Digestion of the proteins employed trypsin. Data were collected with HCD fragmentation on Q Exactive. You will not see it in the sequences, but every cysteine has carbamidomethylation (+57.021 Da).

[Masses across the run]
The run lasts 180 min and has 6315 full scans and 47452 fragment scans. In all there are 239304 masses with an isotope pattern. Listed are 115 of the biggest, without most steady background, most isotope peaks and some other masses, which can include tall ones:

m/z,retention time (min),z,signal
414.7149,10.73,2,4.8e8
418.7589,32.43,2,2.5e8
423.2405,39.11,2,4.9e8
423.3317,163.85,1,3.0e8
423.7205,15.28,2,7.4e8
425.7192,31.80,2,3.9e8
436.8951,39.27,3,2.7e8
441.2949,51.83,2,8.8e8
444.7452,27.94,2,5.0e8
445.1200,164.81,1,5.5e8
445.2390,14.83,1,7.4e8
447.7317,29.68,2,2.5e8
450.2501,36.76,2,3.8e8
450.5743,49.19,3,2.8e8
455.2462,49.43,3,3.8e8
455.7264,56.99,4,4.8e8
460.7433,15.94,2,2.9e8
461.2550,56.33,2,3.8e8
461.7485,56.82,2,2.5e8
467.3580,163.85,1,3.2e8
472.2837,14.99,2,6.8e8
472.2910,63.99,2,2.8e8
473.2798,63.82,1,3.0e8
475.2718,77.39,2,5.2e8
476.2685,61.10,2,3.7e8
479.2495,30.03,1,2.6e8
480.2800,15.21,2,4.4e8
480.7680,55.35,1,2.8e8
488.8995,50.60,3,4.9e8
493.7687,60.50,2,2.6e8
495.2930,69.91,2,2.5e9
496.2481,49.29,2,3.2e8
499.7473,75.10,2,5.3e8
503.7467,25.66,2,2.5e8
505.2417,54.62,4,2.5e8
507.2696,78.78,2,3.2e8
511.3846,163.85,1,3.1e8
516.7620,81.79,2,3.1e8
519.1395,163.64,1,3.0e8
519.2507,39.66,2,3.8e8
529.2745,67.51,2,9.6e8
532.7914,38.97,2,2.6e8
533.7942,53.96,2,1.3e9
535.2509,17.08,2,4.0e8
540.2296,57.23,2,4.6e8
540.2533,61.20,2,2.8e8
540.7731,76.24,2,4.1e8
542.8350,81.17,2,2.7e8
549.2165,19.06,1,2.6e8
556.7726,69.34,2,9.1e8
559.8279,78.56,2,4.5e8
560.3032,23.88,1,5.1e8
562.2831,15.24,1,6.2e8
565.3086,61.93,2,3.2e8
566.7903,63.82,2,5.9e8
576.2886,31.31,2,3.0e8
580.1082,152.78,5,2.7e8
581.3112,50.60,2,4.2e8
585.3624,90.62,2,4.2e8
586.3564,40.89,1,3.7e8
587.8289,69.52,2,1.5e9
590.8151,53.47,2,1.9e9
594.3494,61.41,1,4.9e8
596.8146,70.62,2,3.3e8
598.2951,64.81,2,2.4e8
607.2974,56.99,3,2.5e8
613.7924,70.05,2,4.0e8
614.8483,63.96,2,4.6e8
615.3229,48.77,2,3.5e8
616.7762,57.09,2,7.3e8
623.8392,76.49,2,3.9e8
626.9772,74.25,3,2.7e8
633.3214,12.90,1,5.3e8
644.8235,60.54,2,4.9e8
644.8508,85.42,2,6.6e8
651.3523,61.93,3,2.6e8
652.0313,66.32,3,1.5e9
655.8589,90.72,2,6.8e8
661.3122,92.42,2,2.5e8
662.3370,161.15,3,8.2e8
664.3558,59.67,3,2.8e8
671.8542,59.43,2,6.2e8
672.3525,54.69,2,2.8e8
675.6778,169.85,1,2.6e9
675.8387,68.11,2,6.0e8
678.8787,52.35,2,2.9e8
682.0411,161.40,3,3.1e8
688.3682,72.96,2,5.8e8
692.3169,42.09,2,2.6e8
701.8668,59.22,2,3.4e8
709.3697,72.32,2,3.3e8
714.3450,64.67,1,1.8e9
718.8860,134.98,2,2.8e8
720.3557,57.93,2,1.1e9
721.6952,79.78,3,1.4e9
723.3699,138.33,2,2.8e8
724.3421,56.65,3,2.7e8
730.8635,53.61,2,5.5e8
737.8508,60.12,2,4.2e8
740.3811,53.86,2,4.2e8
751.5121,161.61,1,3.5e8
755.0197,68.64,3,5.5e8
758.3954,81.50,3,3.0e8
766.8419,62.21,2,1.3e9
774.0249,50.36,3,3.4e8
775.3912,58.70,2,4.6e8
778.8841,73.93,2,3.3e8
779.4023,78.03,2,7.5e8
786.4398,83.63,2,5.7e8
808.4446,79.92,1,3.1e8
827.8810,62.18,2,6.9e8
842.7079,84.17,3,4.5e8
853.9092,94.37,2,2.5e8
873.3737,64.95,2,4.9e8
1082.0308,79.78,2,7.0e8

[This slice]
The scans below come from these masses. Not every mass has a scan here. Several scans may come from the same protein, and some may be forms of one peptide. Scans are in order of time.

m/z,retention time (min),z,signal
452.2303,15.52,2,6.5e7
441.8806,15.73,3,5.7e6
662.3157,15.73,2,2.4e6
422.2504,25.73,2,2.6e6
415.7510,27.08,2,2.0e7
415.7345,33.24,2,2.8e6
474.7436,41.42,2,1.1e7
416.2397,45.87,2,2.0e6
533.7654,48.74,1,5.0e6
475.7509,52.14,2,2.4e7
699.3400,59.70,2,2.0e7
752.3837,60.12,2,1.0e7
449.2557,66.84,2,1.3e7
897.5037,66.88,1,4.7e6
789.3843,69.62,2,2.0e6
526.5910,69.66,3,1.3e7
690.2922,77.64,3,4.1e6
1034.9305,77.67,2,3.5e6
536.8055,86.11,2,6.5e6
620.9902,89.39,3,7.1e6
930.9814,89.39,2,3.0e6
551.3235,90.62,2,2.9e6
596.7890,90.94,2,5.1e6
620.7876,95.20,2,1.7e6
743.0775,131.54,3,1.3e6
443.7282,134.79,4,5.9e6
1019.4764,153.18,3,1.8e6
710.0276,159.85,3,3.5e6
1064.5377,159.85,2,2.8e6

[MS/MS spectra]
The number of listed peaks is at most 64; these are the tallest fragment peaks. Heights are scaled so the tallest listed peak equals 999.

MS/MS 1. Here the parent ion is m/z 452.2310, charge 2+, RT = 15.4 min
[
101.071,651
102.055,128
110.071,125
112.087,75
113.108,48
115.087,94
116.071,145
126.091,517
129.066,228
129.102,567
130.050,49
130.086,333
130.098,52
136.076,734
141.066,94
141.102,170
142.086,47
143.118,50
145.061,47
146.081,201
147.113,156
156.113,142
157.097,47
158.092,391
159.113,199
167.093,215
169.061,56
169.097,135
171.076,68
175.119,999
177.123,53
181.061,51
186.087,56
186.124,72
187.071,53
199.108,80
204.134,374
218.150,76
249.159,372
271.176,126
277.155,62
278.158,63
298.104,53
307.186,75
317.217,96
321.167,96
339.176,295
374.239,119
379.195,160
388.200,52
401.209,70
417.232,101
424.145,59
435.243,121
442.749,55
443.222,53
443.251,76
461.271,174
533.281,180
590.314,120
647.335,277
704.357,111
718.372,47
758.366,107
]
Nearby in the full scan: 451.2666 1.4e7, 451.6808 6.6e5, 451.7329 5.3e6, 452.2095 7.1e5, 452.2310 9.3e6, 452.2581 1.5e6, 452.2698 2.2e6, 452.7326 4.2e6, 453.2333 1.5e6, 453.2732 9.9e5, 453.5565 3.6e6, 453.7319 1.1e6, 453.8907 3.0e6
Possible identities:
  GAGAGGEEKK: medium
Assigned peaks:
  101.071 a2
  129.102 y1-18
  158.092 a3
  130.086 y1-17
  647.335 y6
  129.066 b2
  379.195 y8-18(2+)
  147.113 y1
  102.055 Imm-E
  590.314 y5
  758.366 y8-17
  186.087 b3
  443.222 p-18(2+)
  388.200 y8(2+)
  718.372 y7

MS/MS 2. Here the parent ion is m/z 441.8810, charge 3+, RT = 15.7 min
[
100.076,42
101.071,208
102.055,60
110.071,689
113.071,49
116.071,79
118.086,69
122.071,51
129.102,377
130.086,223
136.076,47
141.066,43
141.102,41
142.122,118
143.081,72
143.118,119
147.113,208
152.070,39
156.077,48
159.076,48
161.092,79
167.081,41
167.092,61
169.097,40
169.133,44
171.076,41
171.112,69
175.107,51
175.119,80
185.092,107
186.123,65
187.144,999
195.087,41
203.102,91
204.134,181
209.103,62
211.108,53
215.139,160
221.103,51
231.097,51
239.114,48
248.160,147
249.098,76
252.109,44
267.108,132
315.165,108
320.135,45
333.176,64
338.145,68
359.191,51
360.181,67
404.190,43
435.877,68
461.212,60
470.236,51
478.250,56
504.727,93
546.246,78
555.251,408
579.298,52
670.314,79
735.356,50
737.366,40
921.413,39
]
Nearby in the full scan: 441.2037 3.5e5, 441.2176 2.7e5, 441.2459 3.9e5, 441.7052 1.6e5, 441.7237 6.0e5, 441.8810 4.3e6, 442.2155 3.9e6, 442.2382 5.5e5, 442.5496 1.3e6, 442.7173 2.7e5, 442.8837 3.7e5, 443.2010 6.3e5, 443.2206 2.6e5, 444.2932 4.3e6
Possible identities:
  TLTSGGHAEHEGK: high
Assigned peaks:
  187.144 a2
  110.071 Imm-H
  555.251 y11(2+)
  129.102 y1-18
  130.086 y1-17
  147.113 y1
  204.134 y2
  215.139 b2
  267.108 int EH
  315.165 y3-18
  504.727 y10(2+)
  670.314 y6
  546.246 y11-18(2+)
  249.098 int EH-18
  435.877 p-18(3+)
  338.145 int HAE
  186.123 y2-18
  333.176 y3
  209.103 int HA
  167.092 y3(2+)
  102.055 Imm-E
  461.212 y9(2+)
  359.191 int LTSG
  470.236 y4
  239.114 int EH-28
  320.135 int HAE-18
  252.109 int GGH
  404.190 y7(2+)
  195.087 int GH
  921.413 y9

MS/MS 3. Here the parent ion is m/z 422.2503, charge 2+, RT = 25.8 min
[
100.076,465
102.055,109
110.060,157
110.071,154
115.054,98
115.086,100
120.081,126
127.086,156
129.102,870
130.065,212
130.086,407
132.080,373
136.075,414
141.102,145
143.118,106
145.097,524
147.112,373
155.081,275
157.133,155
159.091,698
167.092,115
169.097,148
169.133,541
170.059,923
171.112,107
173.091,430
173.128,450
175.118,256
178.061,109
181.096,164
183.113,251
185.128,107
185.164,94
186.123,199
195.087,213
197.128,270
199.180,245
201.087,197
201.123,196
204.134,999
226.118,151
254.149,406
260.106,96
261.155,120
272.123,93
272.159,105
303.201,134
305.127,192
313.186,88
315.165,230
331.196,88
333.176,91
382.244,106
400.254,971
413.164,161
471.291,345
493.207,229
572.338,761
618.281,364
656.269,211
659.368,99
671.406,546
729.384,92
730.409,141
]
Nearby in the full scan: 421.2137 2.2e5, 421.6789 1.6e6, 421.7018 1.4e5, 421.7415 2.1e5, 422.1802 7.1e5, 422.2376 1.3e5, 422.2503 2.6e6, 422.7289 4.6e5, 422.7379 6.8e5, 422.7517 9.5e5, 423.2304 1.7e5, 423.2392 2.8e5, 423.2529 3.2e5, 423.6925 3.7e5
Possible identities:
  ALSQLPSK: very low
Assigned peaks:
  129.102 y1-18
  572.338 y5
  130.086 y1-17
  254.149 b3-18
  147.112 y1
  157.133 a2
  185.128 b2
  272.159 b3
  659.368 y6
  313.186 y3-18
  331.196 y3

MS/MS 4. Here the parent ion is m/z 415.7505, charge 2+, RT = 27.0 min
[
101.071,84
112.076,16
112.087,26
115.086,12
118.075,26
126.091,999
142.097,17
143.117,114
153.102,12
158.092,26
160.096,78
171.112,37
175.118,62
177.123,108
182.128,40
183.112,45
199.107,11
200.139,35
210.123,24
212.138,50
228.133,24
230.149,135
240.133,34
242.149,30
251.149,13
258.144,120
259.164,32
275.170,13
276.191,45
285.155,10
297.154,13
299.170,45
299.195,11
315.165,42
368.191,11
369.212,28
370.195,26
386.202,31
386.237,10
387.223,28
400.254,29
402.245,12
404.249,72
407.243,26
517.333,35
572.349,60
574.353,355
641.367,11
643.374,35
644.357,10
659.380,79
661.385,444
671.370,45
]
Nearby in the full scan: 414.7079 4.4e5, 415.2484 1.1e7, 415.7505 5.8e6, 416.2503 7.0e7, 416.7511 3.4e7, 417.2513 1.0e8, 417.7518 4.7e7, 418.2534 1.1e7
Possible identities: unidentified

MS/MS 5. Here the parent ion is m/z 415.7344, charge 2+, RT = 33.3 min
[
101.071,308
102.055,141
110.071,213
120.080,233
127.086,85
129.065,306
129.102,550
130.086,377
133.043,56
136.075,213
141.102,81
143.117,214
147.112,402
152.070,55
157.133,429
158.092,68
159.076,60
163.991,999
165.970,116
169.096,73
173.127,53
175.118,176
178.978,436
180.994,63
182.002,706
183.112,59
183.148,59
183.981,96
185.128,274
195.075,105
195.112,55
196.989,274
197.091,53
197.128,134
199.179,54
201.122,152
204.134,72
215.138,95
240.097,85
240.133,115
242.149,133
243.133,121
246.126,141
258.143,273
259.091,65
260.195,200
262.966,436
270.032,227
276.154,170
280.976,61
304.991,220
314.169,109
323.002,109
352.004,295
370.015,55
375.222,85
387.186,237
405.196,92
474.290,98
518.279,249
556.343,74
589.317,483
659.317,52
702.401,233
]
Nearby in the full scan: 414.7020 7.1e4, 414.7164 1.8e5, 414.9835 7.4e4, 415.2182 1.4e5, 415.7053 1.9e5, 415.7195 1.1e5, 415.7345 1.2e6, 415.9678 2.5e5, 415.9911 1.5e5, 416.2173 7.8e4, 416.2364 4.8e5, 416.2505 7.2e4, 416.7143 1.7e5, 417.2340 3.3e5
Possible identities:
  GALALEEK: fairly high
Assigned peaks:
  129.102 y1-18
  589.317 y5
  147.112 y1
  130.086 y1-17
  101.071 a2
  129.065 b2
  258.143 y2-18
  518.279 y4
  387.186 y3-18
  702.401 y6
  276.154 y2
  102.055 Imm-E
  242.149 b3
  314.169 int ALE
  405.196 y3

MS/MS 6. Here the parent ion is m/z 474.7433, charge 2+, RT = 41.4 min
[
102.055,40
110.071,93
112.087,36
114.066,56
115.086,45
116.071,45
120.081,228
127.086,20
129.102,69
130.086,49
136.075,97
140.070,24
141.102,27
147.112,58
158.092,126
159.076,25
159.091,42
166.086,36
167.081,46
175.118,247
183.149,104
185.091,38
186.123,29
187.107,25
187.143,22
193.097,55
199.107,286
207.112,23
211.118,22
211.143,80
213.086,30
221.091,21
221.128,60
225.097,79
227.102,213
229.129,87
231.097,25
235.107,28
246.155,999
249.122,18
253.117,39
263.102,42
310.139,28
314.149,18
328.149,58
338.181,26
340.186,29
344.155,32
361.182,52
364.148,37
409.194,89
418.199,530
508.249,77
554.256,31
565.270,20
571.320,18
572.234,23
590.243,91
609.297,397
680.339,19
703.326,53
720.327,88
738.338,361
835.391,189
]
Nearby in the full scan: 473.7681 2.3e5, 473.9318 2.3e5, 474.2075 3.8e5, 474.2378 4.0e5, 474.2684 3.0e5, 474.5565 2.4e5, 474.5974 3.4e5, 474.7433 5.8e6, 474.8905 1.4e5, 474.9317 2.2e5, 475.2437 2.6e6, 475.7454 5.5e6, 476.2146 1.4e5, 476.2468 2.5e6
Possible identities: none found

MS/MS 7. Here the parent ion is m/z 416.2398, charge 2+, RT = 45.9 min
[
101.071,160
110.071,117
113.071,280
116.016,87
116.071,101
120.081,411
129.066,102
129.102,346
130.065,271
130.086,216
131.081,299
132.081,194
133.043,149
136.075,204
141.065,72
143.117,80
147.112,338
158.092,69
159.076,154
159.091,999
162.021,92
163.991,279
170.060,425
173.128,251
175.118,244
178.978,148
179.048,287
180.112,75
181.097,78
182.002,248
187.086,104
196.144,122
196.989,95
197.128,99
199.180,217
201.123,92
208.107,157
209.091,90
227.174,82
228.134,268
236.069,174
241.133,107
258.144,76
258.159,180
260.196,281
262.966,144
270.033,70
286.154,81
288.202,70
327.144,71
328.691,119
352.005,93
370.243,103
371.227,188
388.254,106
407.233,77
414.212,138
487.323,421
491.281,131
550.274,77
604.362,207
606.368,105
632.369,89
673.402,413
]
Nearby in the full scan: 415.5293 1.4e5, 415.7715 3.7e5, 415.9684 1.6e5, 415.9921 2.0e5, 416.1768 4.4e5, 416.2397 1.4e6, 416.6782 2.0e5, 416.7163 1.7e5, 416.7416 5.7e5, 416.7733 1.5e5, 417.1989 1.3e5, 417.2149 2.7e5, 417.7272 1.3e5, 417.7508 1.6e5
Possible identities:
  GTWVQLK: fairly high
Assigned peaks:
  159.091 Imm-W
  487.323 y4
  673.402 y5
  129.102 y1-18
  147.112 y1
  131.081 a2
  260.196 y2
  130.086 y1-17
  371.227 y3-17
  101.071 Imm-Q
  159.076 b2
  414.212 int WVQ
  328.691 y5-17(2+)
  388.254 y3
  370.243 y3-18
  407.233 p-18(2+)
  141.065 b2-18
  327.144 b3-18

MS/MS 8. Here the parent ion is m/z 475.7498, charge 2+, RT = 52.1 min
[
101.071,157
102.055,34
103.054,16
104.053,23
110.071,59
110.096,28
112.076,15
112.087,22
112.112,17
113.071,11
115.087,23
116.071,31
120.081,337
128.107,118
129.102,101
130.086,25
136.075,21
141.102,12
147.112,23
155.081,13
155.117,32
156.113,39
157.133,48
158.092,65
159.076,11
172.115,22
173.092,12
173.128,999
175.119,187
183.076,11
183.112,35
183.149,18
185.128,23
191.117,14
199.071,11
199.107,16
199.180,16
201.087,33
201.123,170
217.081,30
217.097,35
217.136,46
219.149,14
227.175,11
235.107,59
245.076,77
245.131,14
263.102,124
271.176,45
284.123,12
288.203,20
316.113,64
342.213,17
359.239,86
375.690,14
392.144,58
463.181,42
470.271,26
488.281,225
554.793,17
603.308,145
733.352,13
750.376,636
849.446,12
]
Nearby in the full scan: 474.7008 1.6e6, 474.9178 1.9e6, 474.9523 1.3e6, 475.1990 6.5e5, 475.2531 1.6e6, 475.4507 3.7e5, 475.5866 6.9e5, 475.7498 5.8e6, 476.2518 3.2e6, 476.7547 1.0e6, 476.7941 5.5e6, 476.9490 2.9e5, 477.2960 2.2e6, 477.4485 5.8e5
Possible identities:
  TVFDEAIR: high
Assigned peaks:
  173.128 a2
  750.376 y6
  120.081 Imm-F
  488.281 y4
  175.119 y1
  201.123 b2
  603.308 y5
  263.102 int FD
  359.239 y3
  245.076 int DE
  158.092 y1-17
  316.113 int DEA
  235.107 int FD-28
  392.144 int FDE
  157.133 int AI-28
  271.176 y2-17
  463.181 int FDEA
  183.112 b2-18
  102.055 Imm-E
  201.087 int EA
  217.081 int DE-28
  470.271 y4-18
  185.128 int AI
  112.087 Imm-R-17
  288.203 y2
  342.213 y3-17
  375.690 y6(2+)
  733.352 y6-17
  173.092 int EA-28
  849.446 y7
  183.076 int EA-18

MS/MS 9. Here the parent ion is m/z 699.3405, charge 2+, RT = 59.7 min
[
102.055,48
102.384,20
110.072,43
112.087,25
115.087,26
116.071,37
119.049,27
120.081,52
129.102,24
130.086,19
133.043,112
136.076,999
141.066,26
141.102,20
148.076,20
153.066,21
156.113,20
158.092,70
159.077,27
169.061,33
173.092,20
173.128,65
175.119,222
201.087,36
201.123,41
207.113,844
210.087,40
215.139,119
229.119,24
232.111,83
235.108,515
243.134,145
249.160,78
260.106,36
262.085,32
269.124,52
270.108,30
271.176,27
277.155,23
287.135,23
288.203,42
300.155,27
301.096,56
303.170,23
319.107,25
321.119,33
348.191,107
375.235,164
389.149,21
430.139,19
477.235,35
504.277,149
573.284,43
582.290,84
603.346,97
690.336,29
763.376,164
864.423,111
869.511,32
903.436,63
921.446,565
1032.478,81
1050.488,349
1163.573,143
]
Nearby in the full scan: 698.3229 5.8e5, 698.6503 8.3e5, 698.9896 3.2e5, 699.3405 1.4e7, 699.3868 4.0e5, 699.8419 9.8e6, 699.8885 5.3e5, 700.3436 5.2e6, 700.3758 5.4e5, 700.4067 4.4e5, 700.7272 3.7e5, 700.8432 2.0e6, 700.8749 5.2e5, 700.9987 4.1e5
Possible identities:
  AYLEGTCVESLR: high
Assigned peaks:
  136.076 Imm-Y
  207.113 a2
  921.446 y8
  235.108 b2
  1050.488 y9
  175.119 y1
  763.376 y6
  375.235 y3
  504.277 y4
  243.134 int LE
  1163.573 y10
  215.139 int LE-28
  133.043 Imm-C(cam)
  864.423 y7
  348.191 b3
  603.346 y5
  582.290 y10(2+)
  232.111 int CV-28
  1032.478 y9-18
  249.160 int YL-28
  158.092 y1-17
  173.128 int SL-28
  903.436 y8-18
  301.096 int GTC-18
  102.055 Imm-E
  573.284 y10-18(2+)
  288.203 y2
  201.123 int SL
  260.106 int CV
  477.235 b4
  262.085 int TC
  690.336 p-18(2+)
  300.155 int LEG
  271.176 y2-17
  159.077 int GT
  141.066 int GT-18
  319.107 int GTC
  112.087 Imm-R-17
  229.119 int VE
  277.155 int YL
  389.149 int CVE

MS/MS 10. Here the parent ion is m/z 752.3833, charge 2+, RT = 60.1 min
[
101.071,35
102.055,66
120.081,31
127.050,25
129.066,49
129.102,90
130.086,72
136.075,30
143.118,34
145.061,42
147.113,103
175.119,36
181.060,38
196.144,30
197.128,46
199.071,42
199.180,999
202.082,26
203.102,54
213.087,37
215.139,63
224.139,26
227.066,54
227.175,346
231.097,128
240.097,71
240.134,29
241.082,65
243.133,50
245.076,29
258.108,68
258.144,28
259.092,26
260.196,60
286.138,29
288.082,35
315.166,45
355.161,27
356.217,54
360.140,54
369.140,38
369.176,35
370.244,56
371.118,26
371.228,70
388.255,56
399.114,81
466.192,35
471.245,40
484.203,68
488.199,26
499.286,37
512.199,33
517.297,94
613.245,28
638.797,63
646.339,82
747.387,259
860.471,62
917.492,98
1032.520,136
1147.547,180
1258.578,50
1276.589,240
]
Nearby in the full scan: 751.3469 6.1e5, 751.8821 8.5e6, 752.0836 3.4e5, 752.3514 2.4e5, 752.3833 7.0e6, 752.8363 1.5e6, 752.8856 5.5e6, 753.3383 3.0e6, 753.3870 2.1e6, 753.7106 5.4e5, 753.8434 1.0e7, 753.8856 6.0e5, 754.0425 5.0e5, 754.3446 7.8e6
Possible identities:
  QIKEETEEWRR: fairly high
Assigned peaks:
  517.297 y3
  646.339 y4
  102.055 Imm-E
  370.244 b3
  499.286 b4
  175.119 y1
  101.071 a1
  224.139 b2-18

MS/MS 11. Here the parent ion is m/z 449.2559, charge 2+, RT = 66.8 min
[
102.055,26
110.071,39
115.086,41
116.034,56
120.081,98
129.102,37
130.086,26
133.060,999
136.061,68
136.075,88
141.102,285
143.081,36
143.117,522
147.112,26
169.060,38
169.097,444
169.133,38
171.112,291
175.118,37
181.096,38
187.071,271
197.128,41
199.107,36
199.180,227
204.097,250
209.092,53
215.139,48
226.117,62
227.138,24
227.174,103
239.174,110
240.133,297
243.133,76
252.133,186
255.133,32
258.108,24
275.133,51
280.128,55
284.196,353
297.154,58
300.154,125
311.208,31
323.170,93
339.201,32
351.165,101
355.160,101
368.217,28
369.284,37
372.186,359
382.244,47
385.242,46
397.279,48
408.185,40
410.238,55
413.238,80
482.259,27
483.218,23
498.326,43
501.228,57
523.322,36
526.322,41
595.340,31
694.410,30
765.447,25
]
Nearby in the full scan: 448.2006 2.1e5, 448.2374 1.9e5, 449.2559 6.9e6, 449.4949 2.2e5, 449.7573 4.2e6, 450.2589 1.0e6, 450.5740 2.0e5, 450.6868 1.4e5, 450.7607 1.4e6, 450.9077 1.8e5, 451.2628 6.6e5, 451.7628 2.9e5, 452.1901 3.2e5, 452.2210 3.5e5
Possible identities:
  GLLIEPAAN: high
Assigned peaks:
  133.060 y1
  143.117 a2
  169.097 int PA
  372.186 y4
  284.196 b3
  240.133 int PAA
  171.112 b2
  141.102 int PA-28
  187.071 y2-17
  204.097 y2
  199.180 int LL-28
  227.174 int LL
  355.160 y4-17
  243.133 int IE
  501.228 y5
  116.034 y1-17
  275.133 y3
  215.139 int IE-28
  397.279 b4
  498.326 a5
  115.086 int AA-28
  526.322 b5
  369.284 a4
  143.081 int AA
  694.410 b7
  102.055 Imm-E
  765.447 b8
  258.108 y3-17
  483.218 y5-18

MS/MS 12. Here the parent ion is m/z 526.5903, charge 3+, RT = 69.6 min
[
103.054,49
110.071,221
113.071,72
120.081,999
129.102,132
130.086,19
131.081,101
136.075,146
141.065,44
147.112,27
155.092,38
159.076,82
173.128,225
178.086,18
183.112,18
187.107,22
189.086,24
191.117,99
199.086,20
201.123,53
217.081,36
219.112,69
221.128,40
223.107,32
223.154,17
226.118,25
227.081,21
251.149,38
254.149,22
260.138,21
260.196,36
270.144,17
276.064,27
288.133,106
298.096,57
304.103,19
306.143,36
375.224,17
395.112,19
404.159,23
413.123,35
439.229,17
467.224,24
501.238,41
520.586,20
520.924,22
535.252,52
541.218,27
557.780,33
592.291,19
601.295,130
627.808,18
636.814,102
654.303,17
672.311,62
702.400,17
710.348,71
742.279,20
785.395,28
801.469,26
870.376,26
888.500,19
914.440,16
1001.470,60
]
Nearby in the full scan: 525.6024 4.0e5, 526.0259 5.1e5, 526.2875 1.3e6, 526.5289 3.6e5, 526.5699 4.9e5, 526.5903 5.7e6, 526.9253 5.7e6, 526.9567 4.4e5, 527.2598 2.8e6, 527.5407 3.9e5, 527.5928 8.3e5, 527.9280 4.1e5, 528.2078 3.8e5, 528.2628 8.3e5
Possible identities:
  GTFASLSELHCDKL: high
Assigned peaks:
  120.081 Imm-F
  173.128 int SL-28
  110.071 Imm-H
  601.295 y10(2+)
  288.133 b3-18
  636.814 y11(2+)
  131.081 a2
  191.117 int FA-28
  159.076 b2
  710.348 y12(2+)
  219.112 int FA
  672.311 y5
  1001.470 y8
  298.096 int HC
  201.123 int SL
  535.252 y4
  141.065 b2-18
  501.238 y8(2+)
  251.149 int LH
  217.081 int SE
  260.196 y2
  306.143 b3
  413.123 int HCD
  557.780 y9(2+)
  785.395 y6
  276.064 int CD
  541.218 int HCDK
  467.224 int SELH
  189.086 int SE-28
  404.159 int CDK
  520.924 p-18(3+) iso1
  520.586 p-18(3+)
  592.291 y10-18(2+)
  183.112 int SL-18
  627.808 y11-18(2+)
  375.224 y3
  223.154 int LH-28
  654.303 y5-18
  914.440 y7

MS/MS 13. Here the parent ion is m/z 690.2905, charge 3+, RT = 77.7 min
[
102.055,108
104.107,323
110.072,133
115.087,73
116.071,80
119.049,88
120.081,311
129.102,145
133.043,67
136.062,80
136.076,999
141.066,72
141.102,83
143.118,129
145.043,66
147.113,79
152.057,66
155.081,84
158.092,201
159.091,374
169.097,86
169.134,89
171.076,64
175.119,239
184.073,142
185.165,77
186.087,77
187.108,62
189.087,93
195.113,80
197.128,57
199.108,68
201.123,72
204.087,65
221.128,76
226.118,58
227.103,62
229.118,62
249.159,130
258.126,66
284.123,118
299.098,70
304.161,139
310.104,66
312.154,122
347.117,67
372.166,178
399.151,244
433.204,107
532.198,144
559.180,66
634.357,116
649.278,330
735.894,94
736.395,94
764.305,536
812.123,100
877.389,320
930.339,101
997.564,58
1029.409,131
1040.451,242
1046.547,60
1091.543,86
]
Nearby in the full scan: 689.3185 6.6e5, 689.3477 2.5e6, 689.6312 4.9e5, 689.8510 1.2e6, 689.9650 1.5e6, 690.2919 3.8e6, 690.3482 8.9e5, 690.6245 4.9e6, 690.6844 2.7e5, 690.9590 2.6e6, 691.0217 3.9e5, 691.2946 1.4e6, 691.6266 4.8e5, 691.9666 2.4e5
Possible identities:
  NAWCPADDVYLDSEEER: high
Assigned peaks:
  136.076 Imm-Y
  764.305 y6
  159.091 Imm-W
  649.278 y5
  877.389 y7
  399.151 int PADD
  1040.451 y8
  175.119 y1
  158.092 a2
  372.166 b3
  532.198 b4
  304.161 y2
  1029.409 b9
  284.123 int PAD
  102.055 Imm-E
  433.204 y3
  930.339 b8
  169.097 int PA
  141.102 int PA-28
  186.087 b2
  201.123 int LD-28
  133.043 Imm-C(cam)
  347.117 int WC
  258.126 int AW
  229.118 int LD

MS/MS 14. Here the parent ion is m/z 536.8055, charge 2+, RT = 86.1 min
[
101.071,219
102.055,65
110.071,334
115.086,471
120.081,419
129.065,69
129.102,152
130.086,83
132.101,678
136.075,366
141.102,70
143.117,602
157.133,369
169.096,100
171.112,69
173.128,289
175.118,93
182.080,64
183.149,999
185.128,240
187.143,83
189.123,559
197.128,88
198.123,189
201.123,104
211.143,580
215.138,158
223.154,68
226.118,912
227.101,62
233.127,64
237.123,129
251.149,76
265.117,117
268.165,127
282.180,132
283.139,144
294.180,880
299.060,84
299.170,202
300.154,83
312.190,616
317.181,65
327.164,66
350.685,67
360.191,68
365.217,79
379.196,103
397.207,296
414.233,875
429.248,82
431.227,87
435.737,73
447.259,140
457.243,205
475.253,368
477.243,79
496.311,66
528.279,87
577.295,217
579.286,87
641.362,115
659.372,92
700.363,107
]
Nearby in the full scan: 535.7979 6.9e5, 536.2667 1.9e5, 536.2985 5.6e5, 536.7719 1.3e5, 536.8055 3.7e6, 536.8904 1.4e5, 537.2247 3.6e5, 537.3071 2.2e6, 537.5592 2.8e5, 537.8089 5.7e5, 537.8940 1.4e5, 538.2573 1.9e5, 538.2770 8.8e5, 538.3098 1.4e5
Possible identities:
  LAPITYPQGL: high
Assigned peaks:
  294.180 int PIT-18
  414.233 y4
  132.101 y1
  312.190 int PIT
  189.123 y2
  157.133 a2
  475.253 int PITY
  136.075 Imm-Y
  397.207 y4-17
  185.128 b2
  101.071 Imm-Q
  577.295 y5
  299.170 y3-18
  283.139 int PQG
  282.180 b3
  641.362 b6-18
  700.363 int PITYPQ
  659.372 b6
  300.154 y3-17
  171.112 y2-18
  496.311 b5
  317.181 y3

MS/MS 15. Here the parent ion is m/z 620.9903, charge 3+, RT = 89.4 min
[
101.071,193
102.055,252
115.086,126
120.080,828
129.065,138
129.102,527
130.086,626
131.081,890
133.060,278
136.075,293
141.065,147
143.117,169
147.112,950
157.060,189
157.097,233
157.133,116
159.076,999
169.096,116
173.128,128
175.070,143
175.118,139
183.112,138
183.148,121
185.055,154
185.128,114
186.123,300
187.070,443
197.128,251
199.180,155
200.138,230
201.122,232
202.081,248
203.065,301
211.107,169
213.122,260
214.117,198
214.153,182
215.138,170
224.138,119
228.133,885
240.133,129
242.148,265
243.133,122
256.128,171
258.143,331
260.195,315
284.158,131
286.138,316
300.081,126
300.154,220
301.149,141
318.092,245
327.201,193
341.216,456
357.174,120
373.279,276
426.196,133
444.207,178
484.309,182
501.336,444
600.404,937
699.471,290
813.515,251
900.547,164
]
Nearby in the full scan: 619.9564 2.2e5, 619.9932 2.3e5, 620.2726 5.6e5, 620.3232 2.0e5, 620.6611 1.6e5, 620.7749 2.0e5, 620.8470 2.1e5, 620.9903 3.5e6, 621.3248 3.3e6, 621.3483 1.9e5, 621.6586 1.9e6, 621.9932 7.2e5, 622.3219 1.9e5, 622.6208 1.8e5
Possible identities:
  SAVGELSDDSSNVVQLIK: high
Assigned peaks:
  159.076 b2
  147.112 y1
  600.404 y5
  131.081 a2
  228.133 int AVG
  130.086 y1-17
  129.102 y1-18
  341.216 int VQL
  501.336 y4
  258.143 b3
  286.138 int VGE
  260.195 y2
  699.471 y6
  373.279 y3
  102.055 Imm-E
  813.515 y7
  318.092 int SDD
  300.154 int GEL
  327.201 int VVQ
  101.071 Imm-Q
  484.309 y4-17
  444.207 b5
  900.547 y8
  141.065 b2-18
  301.149 int SNV
  426.196 b5-18
  240.133 b3-18
  300.081 int SDD-18
  357.174 int AVGE

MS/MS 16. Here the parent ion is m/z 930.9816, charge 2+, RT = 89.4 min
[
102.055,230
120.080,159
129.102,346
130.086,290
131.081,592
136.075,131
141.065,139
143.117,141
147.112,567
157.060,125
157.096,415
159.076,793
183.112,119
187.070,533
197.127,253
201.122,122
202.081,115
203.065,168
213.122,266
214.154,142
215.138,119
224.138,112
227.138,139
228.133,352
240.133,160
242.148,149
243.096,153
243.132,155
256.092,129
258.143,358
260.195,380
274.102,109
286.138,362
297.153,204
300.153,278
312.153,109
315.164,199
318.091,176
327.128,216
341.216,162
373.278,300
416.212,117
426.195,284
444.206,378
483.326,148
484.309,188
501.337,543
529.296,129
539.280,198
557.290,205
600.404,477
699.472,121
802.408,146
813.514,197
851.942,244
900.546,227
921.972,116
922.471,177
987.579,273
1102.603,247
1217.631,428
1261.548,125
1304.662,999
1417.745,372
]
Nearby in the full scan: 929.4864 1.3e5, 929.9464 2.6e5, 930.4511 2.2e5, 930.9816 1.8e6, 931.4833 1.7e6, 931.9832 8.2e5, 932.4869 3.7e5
The same neutral mass as scan 15, at another charge and at about the same time. Recurring here: that scan's y1, y2, y3, y4, y5, y6, y7 and y8.
Possible identities:
  SAVGELSDDSSNVVQLIK: high
Assigned peaks:
  1304.662 y12
  159.076 b2
  131.081 a2
  147.112 y1
  501.337 y4
  187.070 int GE
  600.404 y5
  1217.631 y11
  157.096 int VG
  260.195 y2
  444.206 b5
  1417.745 y13
  286.138 int VGE
  258.143 b3
  228.133 int VQ
  129.102 y1-18
  373.278 y3
  130.086 y1-17
  426.195 b5-18
  300.153 int GEL
  987.579 y9
  1102.603 y10
  851.942 y16(2+)
  102.055 Imm-E
  900.546 y8
  557.290 b6
  297.153 b4-18
  315.164 b4
  539.280 b6-18
  813.514 y7
  484.309 y4-17
  922.471 p-17(2+)
  318.091 int SDD
  203.065 int SD
  341.216 int VQL
  240.133 b3-18
  243.132 int EL
  242.148 int QL
  483.326 y4-18
  802.408 y15(2+)
  214.154 int QL-28
  141.065 b2-18
  529.296 a6
  1261.548 b13
  201.122 int LS
  699.472 y6
  215.138 int EL-28
  183.112 int LS-18
  416.212 a5
  921.972 p-18(2+)
  202.081 int SN

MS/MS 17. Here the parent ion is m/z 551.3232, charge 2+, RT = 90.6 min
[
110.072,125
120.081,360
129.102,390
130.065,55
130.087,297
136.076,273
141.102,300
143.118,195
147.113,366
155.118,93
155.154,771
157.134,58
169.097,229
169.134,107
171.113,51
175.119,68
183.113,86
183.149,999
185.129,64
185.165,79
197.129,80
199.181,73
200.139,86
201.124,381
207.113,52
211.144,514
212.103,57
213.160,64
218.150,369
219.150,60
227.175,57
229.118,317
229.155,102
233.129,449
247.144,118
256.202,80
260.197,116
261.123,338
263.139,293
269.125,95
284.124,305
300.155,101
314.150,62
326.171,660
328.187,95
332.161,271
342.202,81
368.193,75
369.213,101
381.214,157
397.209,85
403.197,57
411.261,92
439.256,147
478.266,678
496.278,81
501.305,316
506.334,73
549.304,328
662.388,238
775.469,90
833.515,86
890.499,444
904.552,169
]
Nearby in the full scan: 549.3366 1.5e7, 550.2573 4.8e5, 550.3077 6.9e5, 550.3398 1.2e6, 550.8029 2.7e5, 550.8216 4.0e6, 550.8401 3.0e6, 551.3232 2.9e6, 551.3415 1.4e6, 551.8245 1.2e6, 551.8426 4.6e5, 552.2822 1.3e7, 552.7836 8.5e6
Possible identities:
  TVPARKSTGGK: low
Assigned peaks:
  478.266 b10(2+)
  129.102 y1-18
  201.124 b2
  147.113 y1
  130.087 y1-17
  369.213 b4
  183.113 b2-18
Likely interfering peptide: VPADIVFVIK, charge 2, m/z 550.84; its peaks: b2 197.129, y2 260.197, b5 496.278, y4 506.334, y7 833.515, y8 904.552

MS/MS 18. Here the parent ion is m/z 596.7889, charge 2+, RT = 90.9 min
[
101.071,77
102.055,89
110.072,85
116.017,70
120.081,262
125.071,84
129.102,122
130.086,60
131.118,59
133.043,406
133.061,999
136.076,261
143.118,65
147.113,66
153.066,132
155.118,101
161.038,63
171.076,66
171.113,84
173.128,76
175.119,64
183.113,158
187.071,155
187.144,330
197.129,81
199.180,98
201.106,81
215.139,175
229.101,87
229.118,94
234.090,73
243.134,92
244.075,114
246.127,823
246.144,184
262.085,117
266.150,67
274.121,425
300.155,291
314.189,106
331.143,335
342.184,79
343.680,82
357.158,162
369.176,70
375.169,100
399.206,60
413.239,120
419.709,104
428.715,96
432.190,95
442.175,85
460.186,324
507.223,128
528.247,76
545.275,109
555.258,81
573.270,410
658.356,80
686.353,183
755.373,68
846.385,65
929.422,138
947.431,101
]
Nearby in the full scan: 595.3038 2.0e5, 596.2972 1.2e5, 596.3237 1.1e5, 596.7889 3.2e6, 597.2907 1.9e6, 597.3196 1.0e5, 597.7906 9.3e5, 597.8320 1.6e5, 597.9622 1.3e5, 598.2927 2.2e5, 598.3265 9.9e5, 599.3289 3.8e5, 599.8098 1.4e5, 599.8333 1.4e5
Possible identities:
  CLGELICTLN: high
Assigned peaks:
  133.061 y1
  246.127 a2
  274.121 b2
  573.270 b5
  133.043 a1
  331.143 b3
  187.144 int TL-28
  460.186 b4
  300.155 int LGE
  246.144 y2
  686.353 b6
  215.139 int TL
  357.158 int ICT-18
  187.071 int GE
  929.422 b8-18
  507.223 y4
  413.239 int LGEL
  262.085 int CT
  244.075 int CT-18
  545.275 a5
  947.431 b8
  375.169 int ICT
  432.190 a4
  229.118 y2-17
  243.134 int EL
  102.055 Imm-E
  442.175 b4-18
  171.113 int LG
  555.258 b5-18
  197.129 int TL-18
  658.356 a6
  234.090 int CT-28
  846.385 b7
  143.118 int LG-28

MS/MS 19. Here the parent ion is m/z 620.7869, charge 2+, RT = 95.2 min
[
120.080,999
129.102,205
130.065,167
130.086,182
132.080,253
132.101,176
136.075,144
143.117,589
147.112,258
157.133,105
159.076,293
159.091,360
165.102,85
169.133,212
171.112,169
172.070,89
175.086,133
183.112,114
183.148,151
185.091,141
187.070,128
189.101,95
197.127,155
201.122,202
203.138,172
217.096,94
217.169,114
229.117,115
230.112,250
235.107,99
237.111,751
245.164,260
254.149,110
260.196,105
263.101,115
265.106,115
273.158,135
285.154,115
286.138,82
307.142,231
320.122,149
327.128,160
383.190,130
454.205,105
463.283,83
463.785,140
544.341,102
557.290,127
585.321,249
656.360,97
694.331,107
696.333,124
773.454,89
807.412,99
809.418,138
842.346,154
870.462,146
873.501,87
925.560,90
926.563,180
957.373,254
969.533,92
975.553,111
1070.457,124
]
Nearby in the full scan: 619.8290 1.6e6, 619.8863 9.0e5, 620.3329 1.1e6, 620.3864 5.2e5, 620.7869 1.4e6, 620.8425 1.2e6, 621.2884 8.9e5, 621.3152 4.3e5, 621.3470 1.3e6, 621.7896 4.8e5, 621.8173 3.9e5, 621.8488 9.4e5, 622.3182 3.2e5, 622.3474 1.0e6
Possible identities:
  GLLDSDWFCK: high
Assigned peaks:
  120.080 Imm-F
  143.117 a2
  159.091 Imm-W
  147.112 y1
  957.373 y7
  307.142 y2
  129.102 y1-18
  130.086 y1-17
  171.112 b2
  842.346 y6
  1070.457 y8
  454.205 y3

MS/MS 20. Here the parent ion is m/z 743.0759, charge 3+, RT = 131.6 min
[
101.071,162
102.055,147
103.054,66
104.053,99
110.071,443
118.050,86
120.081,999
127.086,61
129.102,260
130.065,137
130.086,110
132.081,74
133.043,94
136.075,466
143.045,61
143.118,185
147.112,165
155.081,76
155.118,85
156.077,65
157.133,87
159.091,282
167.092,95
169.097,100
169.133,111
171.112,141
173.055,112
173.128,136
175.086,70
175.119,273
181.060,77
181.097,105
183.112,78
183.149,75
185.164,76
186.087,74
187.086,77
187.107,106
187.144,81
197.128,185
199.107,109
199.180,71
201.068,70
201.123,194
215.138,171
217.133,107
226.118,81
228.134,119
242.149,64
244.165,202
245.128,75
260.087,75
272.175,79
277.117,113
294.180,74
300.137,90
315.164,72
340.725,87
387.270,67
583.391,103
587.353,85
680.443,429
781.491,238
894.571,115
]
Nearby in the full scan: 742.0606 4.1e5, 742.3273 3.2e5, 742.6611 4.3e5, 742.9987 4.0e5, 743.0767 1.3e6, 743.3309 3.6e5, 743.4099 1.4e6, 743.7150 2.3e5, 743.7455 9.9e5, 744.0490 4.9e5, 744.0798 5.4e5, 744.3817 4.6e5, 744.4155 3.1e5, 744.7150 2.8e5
Possible identities:
  MSVQPTVSLGGFEITPPVVLR: fairly high
Assigned peaks:
  120.081 Imm-F
  680.443 y6
  175.119 y1
  781.491 y7
  101.071 Imm-Q
  102.055 Imm-E
  228.134 int LGG
  894.571 y8
  583.391 y5
  104.053 Imm-M
  300.137 b3-18
  340.725 y6(2+)
  294.180 int PPV
  315.164 int SVQ
  201.068 b2-18
  387.270 y3

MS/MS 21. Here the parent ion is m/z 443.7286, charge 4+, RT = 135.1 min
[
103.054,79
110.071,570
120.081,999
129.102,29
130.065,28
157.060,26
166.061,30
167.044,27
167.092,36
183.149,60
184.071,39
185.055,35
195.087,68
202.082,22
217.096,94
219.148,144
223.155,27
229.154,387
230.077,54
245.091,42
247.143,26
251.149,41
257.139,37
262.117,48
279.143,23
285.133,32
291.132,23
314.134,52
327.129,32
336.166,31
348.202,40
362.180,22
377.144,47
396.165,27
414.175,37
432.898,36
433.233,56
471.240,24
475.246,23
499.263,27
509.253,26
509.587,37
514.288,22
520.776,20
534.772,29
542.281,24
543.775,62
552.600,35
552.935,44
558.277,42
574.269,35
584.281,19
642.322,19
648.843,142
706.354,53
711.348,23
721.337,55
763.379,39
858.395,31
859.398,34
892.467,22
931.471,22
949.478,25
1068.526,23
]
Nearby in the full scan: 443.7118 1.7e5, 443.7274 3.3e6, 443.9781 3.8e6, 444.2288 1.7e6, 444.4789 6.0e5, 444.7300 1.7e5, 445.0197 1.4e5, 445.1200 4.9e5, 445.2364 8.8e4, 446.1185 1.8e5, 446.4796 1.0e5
Possible identities:
  VFNDPIHGHIEFHPL: high
Assigned peaks:
  120.081 Imm-F
  110.071 Imm-H
  229.154 y2
  219.148 a2
  648.843 y11(2+)
  195.087 int HG
  543.775 y9(2+)
  433.233 y11(3+) iso1
  230.077 int ND
  706.354 y12(2+)
  262.117 int FN
  377.144 int FND
  558.277 y14(3+)
  251.149 int IH
  348.202 y3-18
  763.379 y13(2+)
  414.175 int EFH
  257.139 int FH-28
  432.898 y11(3+)
  167.092 int HG-28
  285.133 int FH
  327.129 int NDP
  534.772 y9-18(2+)
  396.165 int EFH-18
  223.155 int IH-28
  247.143 b2
  949.478 y8
  542.281 int PIHGH
  471.240 y12(3+)
  1068.526 y9-18
  475.246 y8(2+)
  931.471 y8-18
  202.082 int ND-28
  892.467 y7
  642.322 y5

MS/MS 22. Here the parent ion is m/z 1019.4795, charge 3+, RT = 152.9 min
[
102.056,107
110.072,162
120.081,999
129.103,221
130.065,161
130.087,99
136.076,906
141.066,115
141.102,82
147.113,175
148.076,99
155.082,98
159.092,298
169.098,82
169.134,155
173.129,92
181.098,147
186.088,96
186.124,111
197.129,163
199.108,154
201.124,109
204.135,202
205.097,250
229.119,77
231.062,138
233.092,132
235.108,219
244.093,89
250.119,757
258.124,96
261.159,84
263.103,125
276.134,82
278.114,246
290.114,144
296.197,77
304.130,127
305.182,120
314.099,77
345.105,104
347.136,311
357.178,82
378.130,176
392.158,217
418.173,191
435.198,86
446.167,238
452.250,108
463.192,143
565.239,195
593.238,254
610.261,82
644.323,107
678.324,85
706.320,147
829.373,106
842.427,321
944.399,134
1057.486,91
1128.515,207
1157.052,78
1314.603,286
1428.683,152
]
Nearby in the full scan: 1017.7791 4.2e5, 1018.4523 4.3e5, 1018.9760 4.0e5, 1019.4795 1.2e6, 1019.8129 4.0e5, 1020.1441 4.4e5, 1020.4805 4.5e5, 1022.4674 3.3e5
Possible identities:
  ELGQERSQEQETLSFLQM[Oxidation]QDLSEEGK at M+1: low
Assigned peaks:
  120.081 Imm-F
  1314.603 b11
  129.103 y1-18
  1128.515 y19(2+)
  204.135 y2
  147.113 y1
  186.124 y2-18
  102.056 a1
  644.323 y6-18
  130.087 y1-17
  1057.486 b9
  357.178 b6(2+)

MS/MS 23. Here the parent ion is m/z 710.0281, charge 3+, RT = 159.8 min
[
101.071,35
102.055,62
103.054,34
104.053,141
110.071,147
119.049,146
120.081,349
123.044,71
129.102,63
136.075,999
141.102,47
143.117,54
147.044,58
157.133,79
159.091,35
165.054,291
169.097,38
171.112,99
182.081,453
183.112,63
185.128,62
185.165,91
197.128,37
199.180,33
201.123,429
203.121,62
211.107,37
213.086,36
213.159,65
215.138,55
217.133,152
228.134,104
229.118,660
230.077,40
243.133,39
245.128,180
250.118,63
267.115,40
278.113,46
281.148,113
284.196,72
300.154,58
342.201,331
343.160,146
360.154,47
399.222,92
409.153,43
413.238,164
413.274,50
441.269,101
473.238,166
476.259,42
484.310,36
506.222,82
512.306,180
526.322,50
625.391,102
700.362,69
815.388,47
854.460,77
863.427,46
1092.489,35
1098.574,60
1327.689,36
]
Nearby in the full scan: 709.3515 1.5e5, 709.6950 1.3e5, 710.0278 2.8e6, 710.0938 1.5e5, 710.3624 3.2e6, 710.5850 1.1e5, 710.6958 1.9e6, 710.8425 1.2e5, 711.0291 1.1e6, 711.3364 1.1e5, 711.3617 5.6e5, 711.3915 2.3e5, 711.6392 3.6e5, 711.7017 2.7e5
Possible identities:
  VEIVAINDPFIDLNYMVY: high
Assigned peaks:
  136.075 Imm-Y
  229.118 b2
  182.081 y1
  201.123 a2
  120.081 Imm-F
  342.201 b3
  245.128 int PF
  512.306 b5
  473.238 int DPFI
  413.238 int EIVA
  217.133 int PF-28
  343.160 int IND
  104.053 Imm-M
  281.148 y2
  228.134 int IN
  625.391 b6
  441.269 b4
  171.112 int VA
  185.165 int IV-28
  506.222 int DLNY
  157.133 int AI-28
  854.460 b8
  284.196 int IVA
  700.362 int PFIDLN
  213.159 int IV
  250.118 int NY-28
  185.128 int AI
  102.055 Imm-E
  1098.574 b10
  215.138 int EI-28
  143.117 int VA-28
  413.274 a4
  360.154 int DPF
  278.113 int NY
  409.153 int NYM
  230.077 int ND
  243.133 int EI
  211.107 b2-18
  484.310 a5
  213.086 int DP

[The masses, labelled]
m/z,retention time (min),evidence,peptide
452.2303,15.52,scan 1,GAGAGGEEKK (uncertain)
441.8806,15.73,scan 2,TLTSGGHAEHEGK
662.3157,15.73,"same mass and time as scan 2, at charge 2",TLTSGGHAEHEGK
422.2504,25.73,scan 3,ALSQLPSK (only a guess)
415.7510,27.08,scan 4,unlabelled
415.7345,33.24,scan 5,GALALEEK
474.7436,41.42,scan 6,unlabelled
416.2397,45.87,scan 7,GTWVQLK
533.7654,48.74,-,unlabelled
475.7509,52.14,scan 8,TVFDEAIR
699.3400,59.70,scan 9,AYLEGTCVESLR
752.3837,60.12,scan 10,QIKEETEEWRR
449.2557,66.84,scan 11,GLLIEPAAN
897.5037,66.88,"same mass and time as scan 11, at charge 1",GLLIEPAAN
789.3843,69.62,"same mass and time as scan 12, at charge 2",GTFASLSELHCDKL
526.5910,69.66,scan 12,GTFASLSELHCDKL
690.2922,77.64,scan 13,NAWCPADDVYLDSEEER
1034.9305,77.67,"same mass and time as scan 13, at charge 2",NAWCPADDVYLDSEEER
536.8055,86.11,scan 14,LAPITYPQGL
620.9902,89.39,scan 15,SAVGELSDDSSNVVQLIK
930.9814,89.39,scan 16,SAVGELSDDSSNVVQLIK
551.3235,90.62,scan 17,TVPARKSTGGK (only a guess)
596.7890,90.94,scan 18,CLGELICTLN
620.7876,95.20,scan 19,GLLDSDWFCK
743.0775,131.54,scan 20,MSVQPTVSLGGFEITPPVVLR
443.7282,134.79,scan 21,VFNDPIHGHIEFHPL
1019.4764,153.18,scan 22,ELGQERSQEQETLSFLQM[Oxidation]QDLSEEGK at M+1 (uncertain)
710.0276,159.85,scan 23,VEIVAINDPFIDLNYMVY
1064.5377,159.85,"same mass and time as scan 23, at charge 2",VEIVAINDPFIDLNYMVY